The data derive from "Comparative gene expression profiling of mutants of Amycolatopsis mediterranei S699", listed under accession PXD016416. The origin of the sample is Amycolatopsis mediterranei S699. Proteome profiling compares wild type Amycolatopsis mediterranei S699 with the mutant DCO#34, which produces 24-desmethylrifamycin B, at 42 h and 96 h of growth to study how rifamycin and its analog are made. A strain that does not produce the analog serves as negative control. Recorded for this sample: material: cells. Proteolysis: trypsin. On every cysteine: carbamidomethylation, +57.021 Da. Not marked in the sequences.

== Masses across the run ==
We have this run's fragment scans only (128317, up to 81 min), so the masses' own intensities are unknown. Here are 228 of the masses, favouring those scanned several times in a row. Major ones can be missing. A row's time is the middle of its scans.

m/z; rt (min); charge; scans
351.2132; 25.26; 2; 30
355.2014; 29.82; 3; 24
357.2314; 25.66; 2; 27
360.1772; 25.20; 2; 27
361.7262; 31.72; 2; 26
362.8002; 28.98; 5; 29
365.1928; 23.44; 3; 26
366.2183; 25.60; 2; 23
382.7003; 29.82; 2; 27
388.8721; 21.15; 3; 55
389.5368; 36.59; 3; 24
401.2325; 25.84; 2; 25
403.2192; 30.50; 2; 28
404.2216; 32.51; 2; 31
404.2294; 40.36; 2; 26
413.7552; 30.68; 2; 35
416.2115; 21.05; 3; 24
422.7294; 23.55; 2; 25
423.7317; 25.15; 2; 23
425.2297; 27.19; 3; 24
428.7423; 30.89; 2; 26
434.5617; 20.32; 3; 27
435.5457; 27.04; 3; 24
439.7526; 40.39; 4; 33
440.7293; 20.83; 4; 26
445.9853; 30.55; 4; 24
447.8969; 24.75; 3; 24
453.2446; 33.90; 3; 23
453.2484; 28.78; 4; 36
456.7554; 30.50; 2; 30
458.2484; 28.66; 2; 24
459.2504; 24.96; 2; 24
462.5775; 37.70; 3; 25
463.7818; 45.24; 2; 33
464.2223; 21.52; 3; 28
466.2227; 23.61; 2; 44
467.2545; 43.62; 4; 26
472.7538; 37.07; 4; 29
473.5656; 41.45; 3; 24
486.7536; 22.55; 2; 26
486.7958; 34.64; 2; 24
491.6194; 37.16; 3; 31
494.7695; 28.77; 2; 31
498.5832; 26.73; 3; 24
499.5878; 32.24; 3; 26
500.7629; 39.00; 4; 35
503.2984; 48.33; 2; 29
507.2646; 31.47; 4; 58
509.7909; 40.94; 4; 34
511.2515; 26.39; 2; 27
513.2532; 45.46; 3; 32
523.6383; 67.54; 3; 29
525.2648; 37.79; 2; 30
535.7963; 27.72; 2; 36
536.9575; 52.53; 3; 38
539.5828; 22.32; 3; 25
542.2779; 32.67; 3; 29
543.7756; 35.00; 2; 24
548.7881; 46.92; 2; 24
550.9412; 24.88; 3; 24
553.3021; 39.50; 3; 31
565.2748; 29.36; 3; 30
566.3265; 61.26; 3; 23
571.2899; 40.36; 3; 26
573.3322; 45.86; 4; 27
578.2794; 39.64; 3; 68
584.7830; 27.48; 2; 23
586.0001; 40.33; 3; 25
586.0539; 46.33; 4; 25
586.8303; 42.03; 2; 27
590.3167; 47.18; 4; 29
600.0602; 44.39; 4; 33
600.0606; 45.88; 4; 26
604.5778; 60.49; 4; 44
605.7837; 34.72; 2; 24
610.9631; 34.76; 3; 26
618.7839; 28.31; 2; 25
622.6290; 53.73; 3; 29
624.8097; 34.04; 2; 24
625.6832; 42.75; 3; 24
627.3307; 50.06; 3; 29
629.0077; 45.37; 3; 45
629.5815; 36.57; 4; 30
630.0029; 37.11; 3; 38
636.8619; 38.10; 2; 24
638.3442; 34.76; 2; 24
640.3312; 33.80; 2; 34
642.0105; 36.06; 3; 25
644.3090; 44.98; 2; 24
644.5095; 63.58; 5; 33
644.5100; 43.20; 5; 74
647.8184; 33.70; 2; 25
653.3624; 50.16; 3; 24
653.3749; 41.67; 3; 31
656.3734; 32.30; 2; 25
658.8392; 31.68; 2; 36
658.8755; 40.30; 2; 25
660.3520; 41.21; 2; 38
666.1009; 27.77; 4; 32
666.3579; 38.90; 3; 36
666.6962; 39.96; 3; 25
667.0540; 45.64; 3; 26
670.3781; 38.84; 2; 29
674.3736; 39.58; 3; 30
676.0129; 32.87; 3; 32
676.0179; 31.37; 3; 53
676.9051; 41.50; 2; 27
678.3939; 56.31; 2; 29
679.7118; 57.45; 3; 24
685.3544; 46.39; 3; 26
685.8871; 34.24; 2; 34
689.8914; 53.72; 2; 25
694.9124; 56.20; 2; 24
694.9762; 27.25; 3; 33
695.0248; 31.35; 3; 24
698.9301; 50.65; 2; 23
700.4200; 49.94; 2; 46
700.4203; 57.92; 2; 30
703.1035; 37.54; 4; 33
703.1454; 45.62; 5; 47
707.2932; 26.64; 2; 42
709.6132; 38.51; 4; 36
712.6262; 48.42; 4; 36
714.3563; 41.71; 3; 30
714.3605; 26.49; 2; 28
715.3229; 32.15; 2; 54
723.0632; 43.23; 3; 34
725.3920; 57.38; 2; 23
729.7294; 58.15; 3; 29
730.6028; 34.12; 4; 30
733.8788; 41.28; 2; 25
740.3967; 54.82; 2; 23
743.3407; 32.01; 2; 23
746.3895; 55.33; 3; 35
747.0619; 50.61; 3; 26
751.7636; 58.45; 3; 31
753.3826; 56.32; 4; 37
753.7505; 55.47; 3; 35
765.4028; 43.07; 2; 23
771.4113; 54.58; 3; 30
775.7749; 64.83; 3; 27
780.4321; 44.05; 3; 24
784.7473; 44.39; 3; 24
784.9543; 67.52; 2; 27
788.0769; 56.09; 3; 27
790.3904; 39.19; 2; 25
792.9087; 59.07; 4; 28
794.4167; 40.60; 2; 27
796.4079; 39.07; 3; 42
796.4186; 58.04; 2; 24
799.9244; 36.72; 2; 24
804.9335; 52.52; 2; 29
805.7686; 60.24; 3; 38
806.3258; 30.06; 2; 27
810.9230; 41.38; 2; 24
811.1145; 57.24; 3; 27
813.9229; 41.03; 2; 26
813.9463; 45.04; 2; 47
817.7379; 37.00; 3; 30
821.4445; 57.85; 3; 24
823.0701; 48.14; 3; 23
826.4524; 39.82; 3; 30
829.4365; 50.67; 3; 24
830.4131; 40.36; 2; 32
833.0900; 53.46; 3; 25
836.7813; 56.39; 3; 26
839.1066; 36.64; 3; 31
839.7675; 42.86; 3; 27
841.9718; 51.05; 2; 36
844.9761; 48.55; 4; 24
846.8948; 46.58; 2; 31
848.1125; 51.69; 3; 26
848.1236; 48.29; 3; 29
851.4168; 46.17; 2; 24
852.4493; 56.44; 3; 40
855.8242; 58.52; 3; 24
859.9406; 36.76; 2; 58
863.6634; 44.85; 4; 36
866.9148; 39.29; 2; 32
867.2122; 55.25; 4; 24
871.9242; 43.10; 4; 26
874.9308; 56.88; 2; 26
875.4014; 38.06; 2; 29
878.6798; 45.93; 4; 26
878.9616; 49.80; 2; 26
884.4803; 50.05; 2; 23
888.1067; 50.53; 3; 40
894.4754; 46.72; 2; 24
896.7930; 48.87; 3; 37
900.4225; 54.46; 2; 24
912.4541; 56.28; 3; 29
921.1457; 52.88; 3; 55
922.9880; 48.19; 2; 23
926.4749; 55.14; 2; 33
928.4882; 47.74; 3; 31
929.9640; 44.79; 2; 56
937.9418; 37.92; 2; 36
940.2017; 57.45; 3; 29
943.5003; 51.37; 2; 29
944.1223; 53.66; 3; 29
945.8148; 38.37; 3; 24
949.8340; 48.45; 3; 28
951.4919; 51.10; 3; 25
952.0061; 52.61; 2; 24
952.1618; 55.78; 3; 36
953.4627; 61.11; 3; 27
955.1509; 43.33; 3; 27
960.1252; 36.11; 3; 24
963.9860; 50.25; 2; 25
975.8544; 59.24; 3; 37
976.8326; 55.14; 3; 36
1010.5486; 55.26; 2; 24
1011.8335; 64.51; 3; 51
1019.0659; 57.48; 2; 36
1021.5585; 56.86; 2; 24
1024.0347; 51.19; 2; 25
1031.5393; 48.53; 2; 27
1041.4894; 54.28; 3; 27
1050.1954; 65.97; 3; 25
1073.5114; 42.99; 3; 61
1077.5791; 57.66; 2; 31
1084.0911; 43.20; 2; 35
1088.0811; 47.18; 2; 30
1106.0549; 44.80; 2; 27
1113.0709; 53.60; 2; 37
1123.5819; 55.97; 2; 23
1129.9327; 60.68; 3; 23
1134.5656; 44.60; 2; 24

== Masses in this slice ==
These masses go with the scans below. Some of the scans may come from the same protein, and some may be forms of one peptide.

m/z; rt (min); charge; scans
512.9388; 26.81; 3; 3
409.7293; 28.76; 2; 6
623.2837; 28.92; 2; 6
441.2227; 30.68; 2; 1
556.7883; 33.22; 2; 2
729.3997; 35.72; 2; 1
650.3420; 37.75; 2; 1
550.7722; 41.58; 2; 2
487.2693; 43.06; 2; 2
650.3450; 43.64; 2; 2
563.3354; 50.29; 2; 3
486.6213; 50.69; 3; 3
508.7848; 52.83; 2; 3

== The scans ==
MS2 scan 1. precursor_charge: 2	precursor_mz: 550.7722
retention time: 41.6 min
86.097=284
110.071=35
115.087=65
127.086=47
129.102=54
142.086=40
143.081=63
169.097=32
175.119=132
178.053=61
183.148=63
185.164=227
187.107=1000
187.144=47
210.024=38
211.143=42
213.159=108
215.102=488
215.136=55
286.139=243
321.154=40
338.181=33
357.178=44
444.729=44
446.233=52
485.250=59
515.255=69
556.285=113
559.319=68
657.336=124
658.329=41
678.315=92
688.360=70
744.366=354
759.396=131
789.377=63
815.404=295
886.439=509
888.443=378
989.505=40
Best hit: DVAASTAFYR
ID confidence: confident
Not ruled out: -
Protein: Glyoxalase/bleomycin resistance protein/dioxygenase (RAM_34285, A0A9R0UC27)
Fragment ions:
m/z 175.119: y1
m/z 338.181: y2
m/z 485.250: y3
m/z 556.285: y4
m/z 657.336: y5
m/z 744.366: y6
m/z 815.404: y7
m/z 886.439: y8
m/z 215.102: b2
m/z 286.139: b3
m/z 357.178: b4
m/z 321.154: y2-NH3
m/z 187.107: a2
m/z 115.087: internal AA-CO
m/z 143.081: internal AA
Likely co-fragmented peptide: VLEAEIEAAR, charge 2, m/z 550.80; its peaks: b2 213.159, y4 446.233, y5 559.319, y6 688.360, y7 759.396, y8 888.443

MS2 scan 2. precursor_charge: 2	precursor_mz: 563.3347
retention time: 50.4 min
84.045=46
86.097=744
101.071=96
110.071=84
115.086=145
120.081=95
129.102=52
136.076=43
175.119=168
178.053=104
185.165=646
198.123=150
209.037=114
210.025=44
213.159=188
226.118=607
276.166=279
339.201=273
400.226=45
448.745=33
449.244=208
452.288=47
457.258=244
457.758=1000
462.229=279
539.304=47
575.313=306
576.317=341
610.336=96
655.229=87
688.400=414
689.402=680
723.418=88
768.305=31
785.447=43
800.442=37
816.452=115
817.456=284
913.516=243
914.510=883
Best hit: VLPQLLGETR
ID confidence: confident
Not ruled out: -
Protein: HIT family hydrolase (RAM_27130, A0A9R0UAM2)
Fragment ions:
m/z 175.119: y1
m/z 276.166: y2
m/z 462.229: y4
m/z 575.313: y5
m/z 688.400: y6
m/z 816.452: y7
m/z 913.516: y8
m/z 457.258: y8++
m/z 213.159: b2
m/z 448.745: y8-NH3++
m/z 185.165: a2
m/z 339.201: internal LPQ
m/z 452.288: internal LPQL
m/z 84.045: immonium E-H2O
m/z 86.097: immonium L/I
m/z 101.071: immonium Q

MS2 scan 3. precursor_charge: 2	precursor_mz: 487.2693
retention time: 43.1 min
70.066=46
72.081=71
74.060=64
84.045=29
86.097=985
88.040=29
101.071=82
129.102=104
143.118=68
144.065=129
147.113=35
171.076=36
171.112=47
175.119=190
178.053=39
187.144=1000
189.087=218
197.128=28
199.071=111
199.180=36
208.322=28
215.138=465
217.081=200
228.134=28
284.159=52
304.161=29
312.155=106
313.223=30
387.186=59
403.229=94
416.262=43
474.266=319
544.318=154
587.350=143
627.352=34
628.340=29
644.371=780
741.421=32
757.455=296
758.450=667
Best hit: DTLGLAVER
ID confidence: confident
Not ruled out: -
Protein: Glyoxalase/bleomycin resistance protein/dioxygenase (RAM_34285, A0A9R0UC27)
Fragment ions:
m/z 175.119: y1
m/z 304.161: y2
m/z 403.229: y3
m/z 474.266: y4
m/z 587.350: y5
m/z 644.371: y6
m/z 757.455: y7
m/z 217.081: b2
m/z 387.186: b4
m/z 199.071: b2-H2O
m/z 312.155: b3-H2O
m/z 88.040: a1
m/z 189.087: a2
m/z 143.118: internal LG-CO
m/z 171.112: internal LG
m/z 187.144: internal TL-CO
m/z 197.128: internal TL-H2O
m/z 215.138: internal TL
m/z 72.081: immonium V
m/z 74.060: immonium T
m/z 84.045: immonium E-H2O
m/z 86.097: immonium L/I

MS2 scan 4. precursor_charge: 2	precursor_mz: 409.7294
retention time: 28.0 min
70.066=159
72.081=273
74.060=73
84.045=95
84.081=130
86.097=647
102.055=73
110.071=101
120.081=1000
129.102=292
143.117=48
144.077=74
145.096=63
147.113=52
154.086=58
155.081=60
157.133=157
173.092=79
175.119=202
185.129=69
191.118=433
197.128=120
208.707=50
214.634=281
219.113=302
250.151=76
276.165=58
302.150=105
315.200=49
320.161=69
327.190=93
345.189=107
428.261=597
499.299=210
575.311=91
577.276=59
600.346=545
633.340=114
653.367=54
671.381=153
Best hit: FATAPVGR
ID confidence: confident
Not ruled out: -
Protein: Alkaline phosphatase (RAM_34445, A0A9R0P308)
Fragment ions:
m/z 175.119: y1
m/z 428.261: y4
m/z 214.634: y4++
m/z 499.299: y5
m/z 250.151: y5++
m/z 600.346: y6
m/z 671.381: y7
m/z 219.113: b2
m/z 320.161: b3
m/z 653.367: y7-H2O
m/z 327.190: y7-H2O++
m/z 302.150: b3-H2O
m/z 191.118: a2
m/z 145.096: internal AT-CO
m/z 155.081: internal AT-H2O
m/z 173.092: internal AT
m/z 197.128: internal PV
m/z 70.066: immonium P
m/z 72.081: immonium V
m/z 74.060: immonium T
m/z 120.081: immonium F

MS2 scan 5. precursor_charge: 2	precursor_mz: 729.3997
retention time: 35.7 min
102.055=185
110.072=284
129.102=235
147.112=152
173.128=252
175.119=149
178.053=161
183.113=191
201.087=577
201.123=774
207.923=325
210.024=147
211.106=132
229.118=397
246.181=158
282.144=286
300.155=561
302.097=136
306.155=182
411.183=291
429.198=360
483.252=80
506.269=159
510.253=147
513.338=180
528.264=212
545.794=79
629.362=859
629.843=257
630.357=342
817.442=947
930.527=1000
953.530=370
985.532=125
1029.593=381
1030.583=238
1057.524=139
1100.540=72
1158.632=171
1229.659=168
Best hit: EVAEVLSTPQGTVK
ID confidence: confident
Not ruled out: -
Protein: RNA polymerase sigma factor SigK (RAM_15015, A0A9R0NVQ5)
Fragment ions:
m/z 147.112: y1
m/z 246.181: y2
m/z 629.362: y6
m/z 817.442: y8
m/z 930.527: y9
m/z 1029.593: y10
m/z 1158.632: y11
m/z 1229.659: y12
m/z 229.118: b2
m/z 300.155: b3
m/z 429.198: b4
m/z 528.264: b5
m/z 129.102: y1-H2O
m/z 211.106: b2-H2O
m/z 282.144: b3-H2O
m/z 411.183: b4-H2O
m/z 510.253: b5-H2O
m/z 102.055: a1
m/z 201.123: a2
m/z 201.087: internal AE
m/z 483.252: internal PQGTV

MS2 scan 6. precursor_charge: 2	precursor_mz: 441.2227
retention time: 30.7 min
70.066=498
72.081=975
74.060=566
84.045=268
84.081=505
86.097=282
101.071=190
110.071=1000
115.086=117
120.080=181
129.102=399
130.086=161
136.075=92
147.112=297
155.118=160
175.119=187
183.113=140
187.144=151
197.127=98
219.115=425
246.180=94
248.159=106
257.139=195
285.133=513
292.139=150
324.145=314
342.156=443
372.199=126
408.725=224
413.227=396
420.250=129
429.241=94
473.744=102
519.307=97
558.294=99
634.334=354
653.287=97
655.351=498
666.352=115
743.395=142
Best hit: unknown

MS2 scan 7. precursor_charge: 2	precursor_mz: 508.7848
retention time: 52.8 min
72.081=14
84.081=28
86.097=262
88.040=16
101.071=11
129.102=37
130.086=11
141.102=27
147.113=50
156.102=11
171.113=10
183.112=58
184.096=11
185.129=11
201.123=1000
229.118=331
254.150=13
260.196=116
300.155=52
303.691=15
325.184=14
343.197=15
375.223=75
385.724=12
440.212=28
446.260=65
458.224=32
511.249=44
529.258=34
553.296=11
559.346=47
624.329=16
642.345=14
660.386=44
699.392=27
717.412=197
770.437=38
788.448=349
Best hit: DLAGTLADLK
ID confidence: confident
Not ruled out: -
Protein: Glyoxalase/bleomycin resistance protein/dioxygenase (RAM_34285, A0A9R0UC27)
Fragment ions:
m/z 147.113: y1
m/z 260.196: y2
m/z 375.223: y3
m/z 446.260: y4
m/z 559.346: y5
m/z 660.386: y6
m/z 717.412: y7
m/z 788.448: y8
m/z 229.118: b2
m/z 300.155: b3
m/z 458.224: b5
m/z 642.345: b7
m/z 129.102: y1-H2O
m/z 130.086: y1-NH3
m/z 770.437: y8-H2O
m/z 385.724: y8-H2O++
m/z 440.212: b5-H2O
m/z 553.296: b6-H2O
m/z 624.329: b7-H2O
m/z 88.040: a1
m/z 201.123: a2
m/z 185.129: internal LA
m/z 343.197: internal LAGT
m/z 84.081: immonium K-NH3
m/z 86.097: immonium L/I

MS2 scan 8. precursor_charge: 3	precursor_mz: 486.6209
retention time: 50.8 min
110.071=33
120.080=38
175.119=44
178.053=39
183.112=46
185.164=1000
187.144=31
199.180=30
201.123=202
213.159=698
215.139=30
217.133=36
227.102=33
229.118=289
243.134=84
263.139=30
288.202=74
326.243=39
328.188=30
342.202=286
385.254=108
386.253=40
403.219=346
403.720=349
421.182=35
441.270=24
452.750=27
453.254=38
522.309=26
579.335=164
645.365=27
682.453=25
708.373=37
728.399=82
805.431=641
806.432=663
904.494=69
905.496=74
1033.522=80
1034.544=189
Best hit: IVLVEVPEGHPIR
ID confidence: confident
Not ruled out: -
Protein: Glyoxalase/bleomycin resistance protein/dioxygenase (RAM_34285, A0A9R0UC27)
Fragment ions:
m/z 175.119: y1
m/z 288.202: y2
m/z 385.254: y3
m/z 522.309: y4
m/z 579.335: y5
m/z 708.373: y6
m/z 805.431: y7
m/z 403.219: y7++
m/z 904.494: y8
m/z 452.750: y8++
m/z 213.159: b2
m/z 326.243: b3
m/z 185.164: a2
m/z 201.123: internal VE-CO
m/z 227.102: internal PE
m/z 229.118: internal VE
m/z 328.188: internal VEV
m/z 342.202: internal LVE
m/z 421.182: internal PEGH
m/z 441.270: internal VLVE
m/z 110.071: immonium H
m/z 403.720: y7++ isotope
m/z 806.432: y7 isotope
m/z 905.496: y8 isotope

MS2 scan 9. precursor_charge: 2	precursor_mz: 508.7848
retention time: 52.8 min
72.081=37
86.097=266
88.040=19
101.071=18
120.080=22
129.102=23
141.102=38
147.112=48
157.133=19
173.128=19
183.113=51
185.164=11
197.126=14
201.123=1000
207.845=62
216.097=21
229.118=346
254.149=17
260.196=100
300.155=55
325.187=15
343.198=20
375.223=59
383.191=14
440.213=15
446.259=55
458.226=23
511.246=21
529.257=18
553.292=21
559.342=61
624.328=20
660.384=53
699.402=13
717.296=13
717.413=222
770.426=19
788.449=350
The same precursor as scan 7 and at about the same time. Shared peaks include that scan's y1, y2, y3, y4, y5, y6, y7 and y8.
Best hit: DLAGTLADLK
ID confidence: confident
Not ruled out: -
Protein: Glyoxalase/bleomycin resistance protein/dioxygenase (RAM_34285, A0A9R0UC27)
Fragment ions:
m/z 147.112: y1
m/z 260.196: y2
m/z 375.223: y3
m/z 446.259: y4
m/z 559.342: y5
m/z 660.384: y6
m/z 717.413: y7
m/z 788.449: y8
m/z 229.118: b2
m/z 300.155: b3
m/z 458.226: b5
m/z 129.102: y1-H2O
m/z 699.402: y7-H2O
m/z 440.213: b5-H2O
m/z 553.292: b6-H2O
m/z 624.328: b7-H2O
m/z 88.040: a1
m/z 201.123: a2
m/z 343.198: internal LAGT
m/z 86.097: immonium L/I

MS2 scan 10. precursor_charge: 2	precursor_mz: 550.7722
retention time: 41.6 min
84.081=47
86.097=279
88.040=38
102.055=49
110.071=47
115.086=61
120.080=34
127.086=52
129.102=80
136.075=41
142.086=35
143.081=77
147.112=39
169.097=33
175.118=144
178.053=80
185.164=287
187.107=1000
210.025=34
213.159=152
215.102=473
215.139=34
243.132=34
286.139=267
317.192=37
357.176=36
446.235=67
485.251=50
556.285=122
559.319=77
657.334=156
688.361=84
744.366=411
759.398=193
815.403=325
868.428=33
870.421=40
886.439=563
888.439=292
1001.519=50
Same precursor as scan 1 and at about the same time. Shared peaks include that scan's b4, y1, y3, y4, y5, y6, y7 and y8.
Best hit: DVAASTAFYR
ID confidence: confident
Not ruled out: -
Protein: Glyoxalase/bleomycin resistance protein/dioxygenase (RAM_34285, A0A9R0UC27)
Fragment ions:
m/z 175.118: y1
m/z 485.251: y3
m/z 556.285: y4
m/z 657.334: y5
m/z 744.366: y6
m/z 815.403: y7
m/z 886.439: y8
m/z 215.102: b2
m/z 286.139: b3
m/z 357.176: b4
m/z 868.428: y8-H2O
m/z 88.040: a1
m/z 187.107: a2
m/z 115.086: internal AA-CO
m/z 143.081: internal AA
m/z 120.080: immonium F
m/z 136.075: immonium Y
Likely co-fragmented peptide: VLEAEIEAAR, charge 2, m/z 550.80; its peaks: b2 213.159, y3 317.192, y4 446.235, y5 559.319, y6 688.361, y7 759.398, y8 888.439, y9 1001.519

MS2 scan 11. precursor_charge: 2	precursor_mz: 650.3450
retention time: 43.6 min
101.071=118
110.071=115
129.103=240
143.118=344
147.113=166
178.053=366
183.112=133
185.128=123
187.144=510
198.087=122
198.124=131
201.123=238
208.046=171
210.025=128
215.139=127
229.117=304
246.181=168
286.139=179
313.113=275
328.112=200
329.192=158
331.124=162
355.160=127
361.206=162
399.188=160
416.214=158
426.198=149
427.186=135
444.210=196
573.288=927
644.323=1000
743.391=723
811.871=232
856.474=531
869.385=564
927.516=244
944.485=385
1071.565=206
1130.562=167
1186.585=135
Best hit: LDGSALVAPDDVK
ID confidence: confident
Not ruled out: -
Protein: Transmembrane anti-sigma factor (RAM_31160, A0A9R0P215)
Fragment ions:
m/z 147.113: y1
m/z 246.181: y2
m/z 361.206: y3
m/z 573.288: y5
m/z 644.323: y6
m/z 743.391: y7
m/z 856.474: y8
m/z 927.516: y9
m/z 1071.565: y11
m/z 1186.585: y12
m/z 229.117: b2
m/z 286.139: b3
m/z 444.210: b5
m/z 129.103: y1-H2O
m/z 355.160: b4-H2O
m/z 426.198: b5-H2O
m/z 201.123: a2
m/z 416.214: a5
m/z 185.128: internal AL
m/z 328.112: internal PDD
m/z 331.124: internal DGSA

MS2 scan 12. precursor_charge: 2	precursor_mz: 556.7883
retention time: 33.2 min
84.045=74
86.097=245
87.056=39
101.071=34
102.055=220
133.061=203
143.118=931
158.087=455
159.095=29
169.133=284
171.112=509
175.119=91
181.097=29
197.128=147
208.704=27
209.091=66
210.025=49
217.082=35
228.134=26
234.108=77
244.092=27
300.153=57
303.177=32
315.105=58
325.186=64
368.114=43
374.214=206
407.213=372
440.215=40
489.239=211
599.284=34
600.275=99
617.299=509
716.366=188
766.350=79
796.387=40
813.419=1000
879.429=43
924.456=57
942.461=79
Best hit: GLEPVQDAQR
ID confidence: confident
Not ruled out: -
Protein: Glyoxalase/bleomycin resistance protein/dioxygenase (RAM_34285, A0A9R0UC27)
Fragment ions:
m/z 175.119: y1
m/z 303.177: y2
m/z 374.214: y3
m/z 489.239: y4
m/z 617.299: y5
m/z 716.366: y6
m/z 813.419: y7
m/z 407.213: y7++
m/z 942.461: y8
m/z 171.112: b2
m/z 300.153: b3
m/z 599.284: y5-H2O
m/z 600.275: y5-NH3
m/z 796.387: y7-NH3
m/z 924.456: y8-H2O
m/z 143.118: a2
m/z 169.133: internal PV-CO
m/z 197.128: internal PV
m/z 228.134: internal VQ
m/z 244.092: internal QD
m/z 325.186: internal PVQ
m/z 440.215: internal PVQD
m/z 84.045: immonium E-H2O
m/z 86.097: immonium L/I
m/z 101.071: immonium Q
m/z 102.055: immonium E

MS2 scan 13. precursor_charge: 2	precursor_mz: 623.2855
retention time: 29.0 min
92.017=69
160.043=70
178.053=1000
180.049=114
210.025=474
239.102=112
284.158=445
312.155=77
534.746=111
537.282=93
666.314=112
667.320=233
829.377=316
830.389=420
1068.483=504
Best hit: no confident match

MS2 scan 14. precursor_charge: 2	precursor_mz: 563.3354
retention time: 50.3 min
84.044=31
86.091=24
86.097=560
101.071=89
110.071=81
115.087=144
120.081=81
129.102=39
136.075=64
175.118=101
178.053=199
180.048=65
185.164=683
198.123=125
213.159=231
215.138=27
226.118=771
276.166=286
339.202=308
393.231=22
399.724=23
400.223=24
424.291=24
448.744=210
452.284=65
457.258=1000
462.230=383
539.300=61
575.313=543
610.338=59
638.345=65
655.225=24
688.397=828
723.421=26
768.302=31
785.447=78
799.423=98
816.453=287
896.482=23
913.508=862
The same precursor as scan 2 and at about the same time. Shared peaks include scan 2's y1, y2, y4, y5, y6, y7, y8 and y8++.
Best hit: VLPQLLGETR
ID confidence: confident
Not ruled out: -
Protein: HIT family hydrolase (RAM_27130, A0A9R0UAM2)
Fragment ions:
m/z 175.118: y1
m/z 276.166: y2
m/z 462.230: y4
m/z 575.313: y5
m/z 688.397: y6
m/z 816.453: y7
m/z 913.508: y8
m/z 457.258: y8++
m/z 213.159: b2
m/z 799.423: y7-NH3
m/z 399.724: y7-H2O++
m/z 896.482: y8-NH3
m/z 448.744: y8-NH3++
m/z 185.164: a2
m/z 198.123: internal PQ-CO
m/z 226.118: internal PQ
m/z 339.202: internal LPQ
m/z 452.284: internal LPQL
m/z 638.345: internal PQLLGE
m/z 84.044: immonium E-H2O
m/z 86.097: immonium L/I
m/z 101.071: immonium Q

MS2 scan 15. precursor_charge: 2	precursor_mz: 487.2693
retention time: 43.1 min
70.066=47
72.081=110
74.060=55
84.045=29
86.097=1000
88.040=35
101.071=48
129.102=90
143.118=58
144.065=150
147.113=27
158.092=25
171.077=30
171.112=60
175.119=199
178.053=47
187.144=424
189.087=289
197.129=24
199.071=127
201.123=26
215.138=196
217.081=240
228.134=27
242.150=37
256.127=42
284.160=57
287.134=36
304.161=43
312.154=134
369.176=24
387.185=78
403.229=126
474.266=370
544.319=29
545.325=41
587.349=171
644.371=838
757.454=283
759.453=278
Same precursor as scan 3 and at about the same time. Shared peaks include scan 3's b4, y1, y2, y3, y4, y5, y6 and y7.
Best hit: DTLGLAVER
ID confidence: confident
Not ruled out: -
Protein: Glyoxalase/bleomycin resistance protein/dioxygenase (RAM_34285, A0A9R0UC27)
Fragment ions:
m/z 175.119: y1
m/z 304.161: y2
m/z 403.229: y3
m/z 474.266: y4
m/z 587.349: y5
m/z 644.371: y6
m/z 757.454: y7
m/z 217.081: b2
m/z 387.185: b4
m/z 158.092: y1-NH3
m/z 287.134: y2-NH3
m/z 199.071: b2-H2O
m/z 312.154: b3-H2O
m/z 369.176: b4-H2O
m/z 88.040: a1
m/z 189.087: a2
m/z 143.118: internal LG-CO
m/z 171.112: internal LG
m/z 187.144: internal TL-CO
m/z 197.129: internal TL-H2O
m/z 215.138: internal TL
m/z 242.150: internal GLA
m/z 72.081: immonium V
m/z 74.060: immonium T
m/z 84.045: immonium E-H2O
m/z 86.097: immonium L/I

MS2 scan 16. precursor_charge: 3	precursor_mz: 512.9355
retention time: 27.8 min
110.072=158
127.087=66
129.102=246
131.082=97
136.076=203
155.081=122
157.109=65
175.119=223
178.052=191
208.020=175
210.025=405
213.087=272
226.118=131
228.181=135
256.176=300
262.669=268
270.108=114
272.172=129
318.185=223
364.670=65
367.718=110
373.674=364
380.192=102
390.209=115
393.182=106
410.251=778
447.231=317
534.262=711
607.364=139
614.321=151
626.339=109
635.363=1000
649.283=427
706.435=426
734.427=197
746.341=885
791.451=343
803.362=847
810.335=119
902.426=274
Best hit: RVPGPQVGPDSGGTGR
ID confidence: confident
Not ruled out: -
Protein: Alkaline phosphatase (RAM_34445, A0A9R0P308)
Fragment ions:
m/z 175.119: y1
m/z 390.209: y4
m/z 447.231: y5
m/z 534.262: y6
m/z 649.283: y7
m/z 746.341: y8
m/z 373.674: y8++
m/z 803.362: y9
m/z 902.426: y10
m/z 256.176: b2
m/z 410.251: b4
m/z 635.363: b6
m/z 318.185: b6++
m/z 734.427: b7
m/z 367.718: b7++
m/z 791.451: b8
m/z 157.109: y1-H2O
m/z 364.670: y8-H2O++
m/z 393.182: y9-H2O++
m/z 228.181: a2
m/z 607.364: a6
m/z 706.435: a7
m/z 127.087: internal PG-CO
m/z 155.081: internal PG
m/z 213.087: internal PD
m/z 226.118: internal PQ
m/z 270.108: internal GPD
m/z 380.192: internal PGPQ

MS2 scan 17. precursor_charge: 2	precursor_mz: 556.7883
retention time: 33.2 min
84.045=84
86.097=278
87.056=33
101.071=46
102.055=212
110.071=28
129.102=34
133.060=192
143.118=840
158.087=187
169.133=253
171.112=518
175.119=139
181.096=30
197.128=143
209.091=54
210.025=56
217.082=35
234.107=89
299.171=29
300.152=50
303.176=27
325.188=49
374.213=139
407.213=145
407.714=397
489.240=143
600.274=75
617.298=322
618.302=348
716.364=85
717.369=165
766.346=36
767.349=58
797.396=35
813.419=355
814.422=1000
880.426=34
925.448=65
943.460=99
The same precursor as scan 12 and at about the same time. Recurring here: that scan's y1, y2, y3, y4, y5, y6, y7 and y7++.
Best hit: GLEPVQDAQR
ID confidence: confident
Not ruled out: -
Protein: Glyoxalase/bleomycin resistance protein/dioxygenase (RAM_34285, A0A9R0UC27)
Fragment ions:
m/z 175.119: y1
m/z 303.176: y2
m/z 374.213: y3
m/z 489.240: y4
m/z 617.298: y5
m/z 716.364: y6
m/z 813.419: y7
m/z 407.213: y7++
m/z 171.112: b2
m/z 300.152: b3
m/z 600.274: y5-NH3
m/z 143.118: a2
m/z 169.133: internal PV-CO
m/z 197.128: internal PV
m/z 325.188: internal PVQ
m/z 84.045: immonium E-H2O
m/z 86.097: immonium L/I
m/z 101.071: immonium Q
m/z 102.055: immonium E

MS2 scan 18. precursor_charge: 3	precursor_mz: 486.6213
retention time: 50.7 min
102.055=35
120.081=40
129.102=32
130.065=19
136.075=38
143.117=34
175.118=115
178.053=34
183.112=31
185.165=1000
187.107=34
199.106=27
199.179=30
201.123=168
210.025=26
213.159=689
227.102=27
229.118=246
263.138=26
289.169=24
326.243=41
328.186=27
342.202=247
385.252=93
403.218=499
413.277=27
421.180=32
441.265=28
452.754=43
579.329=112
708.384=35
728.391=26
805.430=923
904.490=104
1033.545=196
Same precursor as scan 8 and at about the same time. Recurring here: scan 8's y1, y3, y5, y6, y7, y7++, y8 and y8++.
Best hit: IVLVEVPEGHPIR
ID confidence: confident
Not ruled out: -
Protein: Glyoxalase/bleomycin resistance protein/dioxygenase (RAM_34285, A0A9R0UC27)
Fragment ions:
m/z 175.118: y1
m/z 385.252: y3
m/z 579.329: y5
m/z 708.384: y6
m/z 805.430: y7
m/z 403.218: y7++
m/z 904.490: y8
m/z 452.754: y8++
m/z 1033.545: y9
m/z 213.159: b2
m/z 326.243: b3
m/z 185.165: a2
m/z 199.106: internal PE-CO
m/z 201.123: internal VE-CO
m/z 227.102: internal PE
m/z 229.118: internal VE
m/z 328.186: internal VEV
m/z 342.202: internal LVE
m/z 421.180: internal PEGH
m/z 102.055: immonium E

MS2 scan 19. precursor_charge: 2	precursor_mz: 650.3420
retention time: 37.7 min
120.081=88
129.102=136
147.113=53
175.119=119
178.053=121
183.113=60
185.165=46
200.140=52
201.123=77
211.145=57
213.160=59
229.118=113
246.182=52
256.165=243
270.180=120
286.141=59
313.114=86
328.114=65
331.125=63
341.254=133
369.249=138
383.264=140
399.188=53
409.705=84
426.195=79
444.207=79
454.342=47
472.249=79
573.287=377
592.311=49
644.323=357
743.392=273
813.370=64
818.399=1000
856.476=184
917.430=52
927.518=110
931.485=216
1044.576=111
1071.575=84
Same precursor as scan 11, but 6 min earlier. Recurring here: scan 11's y1, y2, y5, y6, y7, y8, y9 and y11.
Best hit: LDGSALVAPDDVK
ID confidence: confident
Not ruled out: -
Protein: Transmembrane anti-sigma factor (RAM_31160, A0A9R0P215)
Fragment ions:
m/z 147.113: y1
m/z 246.182: y2
m/z 573.287: y5
m/z 644.323: y6
m/z 743.392: y7
m/z 856.476: y8
m/z 927.518: y9
m/z 1071.575: y11
m/z 229.118: b2
m/z 286.141: b3
m/z 444.207: b5
m/z 129.102: y1-H2O
m/z 426.195: b5-H2O
m/z 201.123: a2
m/z 328.114: internal PDD
m/z 331.125: internal DGSA
Likely co-fragmented peptide: VGVILPETASSAR, charge 2, m/z 650.37; its peaks: y1 175.119, b3 256.165, b4 369.249, y8 818.399, y9 931.485

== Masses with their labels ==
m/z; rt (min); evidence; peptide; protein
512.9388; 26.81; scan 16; RVPGPQVGPDSGGTGR; Alkaline phosphatase (A0A9R0P308)
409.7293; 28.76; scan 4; FATAPVGR; Alkaline phosphatase (A0A9R0P308)
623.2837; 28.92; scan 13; unassigned; -
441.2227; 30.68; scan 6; unassigned; -
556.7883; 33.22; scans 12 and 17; GLEPVQDAQR; Glyoxalase/bleomycin resistance protein/dioxygenase (A0A9R0UC27)
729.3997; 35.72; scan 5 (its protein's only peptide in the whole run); EVAEVLSTPQGTVK; RNA polymerase sigma factor SigK (A0A9R0NVQ5) (rests on one peptide)
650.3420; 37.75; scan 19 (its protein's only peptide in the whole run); LDGSALVAPDDVK; Transmembrane anti-sigma factor (A0A9R0P215) (rests on one peptide)
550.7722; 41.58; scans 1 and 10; DVAASTAFYR; Glyoxalase/bleomycin resistance protein/dioxygenase (A0A9R0UC27)
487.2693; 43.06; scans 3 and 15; DTLGLAVER; Glyoxalase/bleomycin resistance protein/dioxygenase (A0A9R0UC27)
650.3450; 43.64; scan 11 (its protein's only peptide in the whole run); LDGSALVAPDDVK; Transmembrane anti-sigma factor (A0A9R0P215) (rests on one peptide)
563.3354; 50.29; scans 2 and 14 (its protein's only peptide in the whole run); VLPQLLGETR; HIT family hydrolase (A0A9R0UAM2) (rests on one peptide)
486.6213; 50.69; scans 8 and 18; IVLVEVPEGHPIR; Glyoxalase/bleomycin resistance protein/dioxygenase (A0A9R0UC27)
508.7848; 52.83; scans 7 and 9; DLAGTLADLK; Glyoxalase/bleomycin resistance protein/dioxygenase (A0A9R0UC27)

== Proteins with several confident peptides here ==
- Scans 1, 3, 7, 8, 9, 10, 12, 15, 17 and 18: 5 peptides of Glyoxalase/bleomycin resistance protein/dioxygenase (RAM_34285, A0A9R0UC27). These scans cover residues 14-32, 69-78, 81-90 and 108-120 of its 124 residues.
- Scans 4 and 16: 2 peptides of Alkaline phosphatase (RAM_34445, A0A9R0P308). These scans cover residues 88-103 and 137-144 of its 518 residues.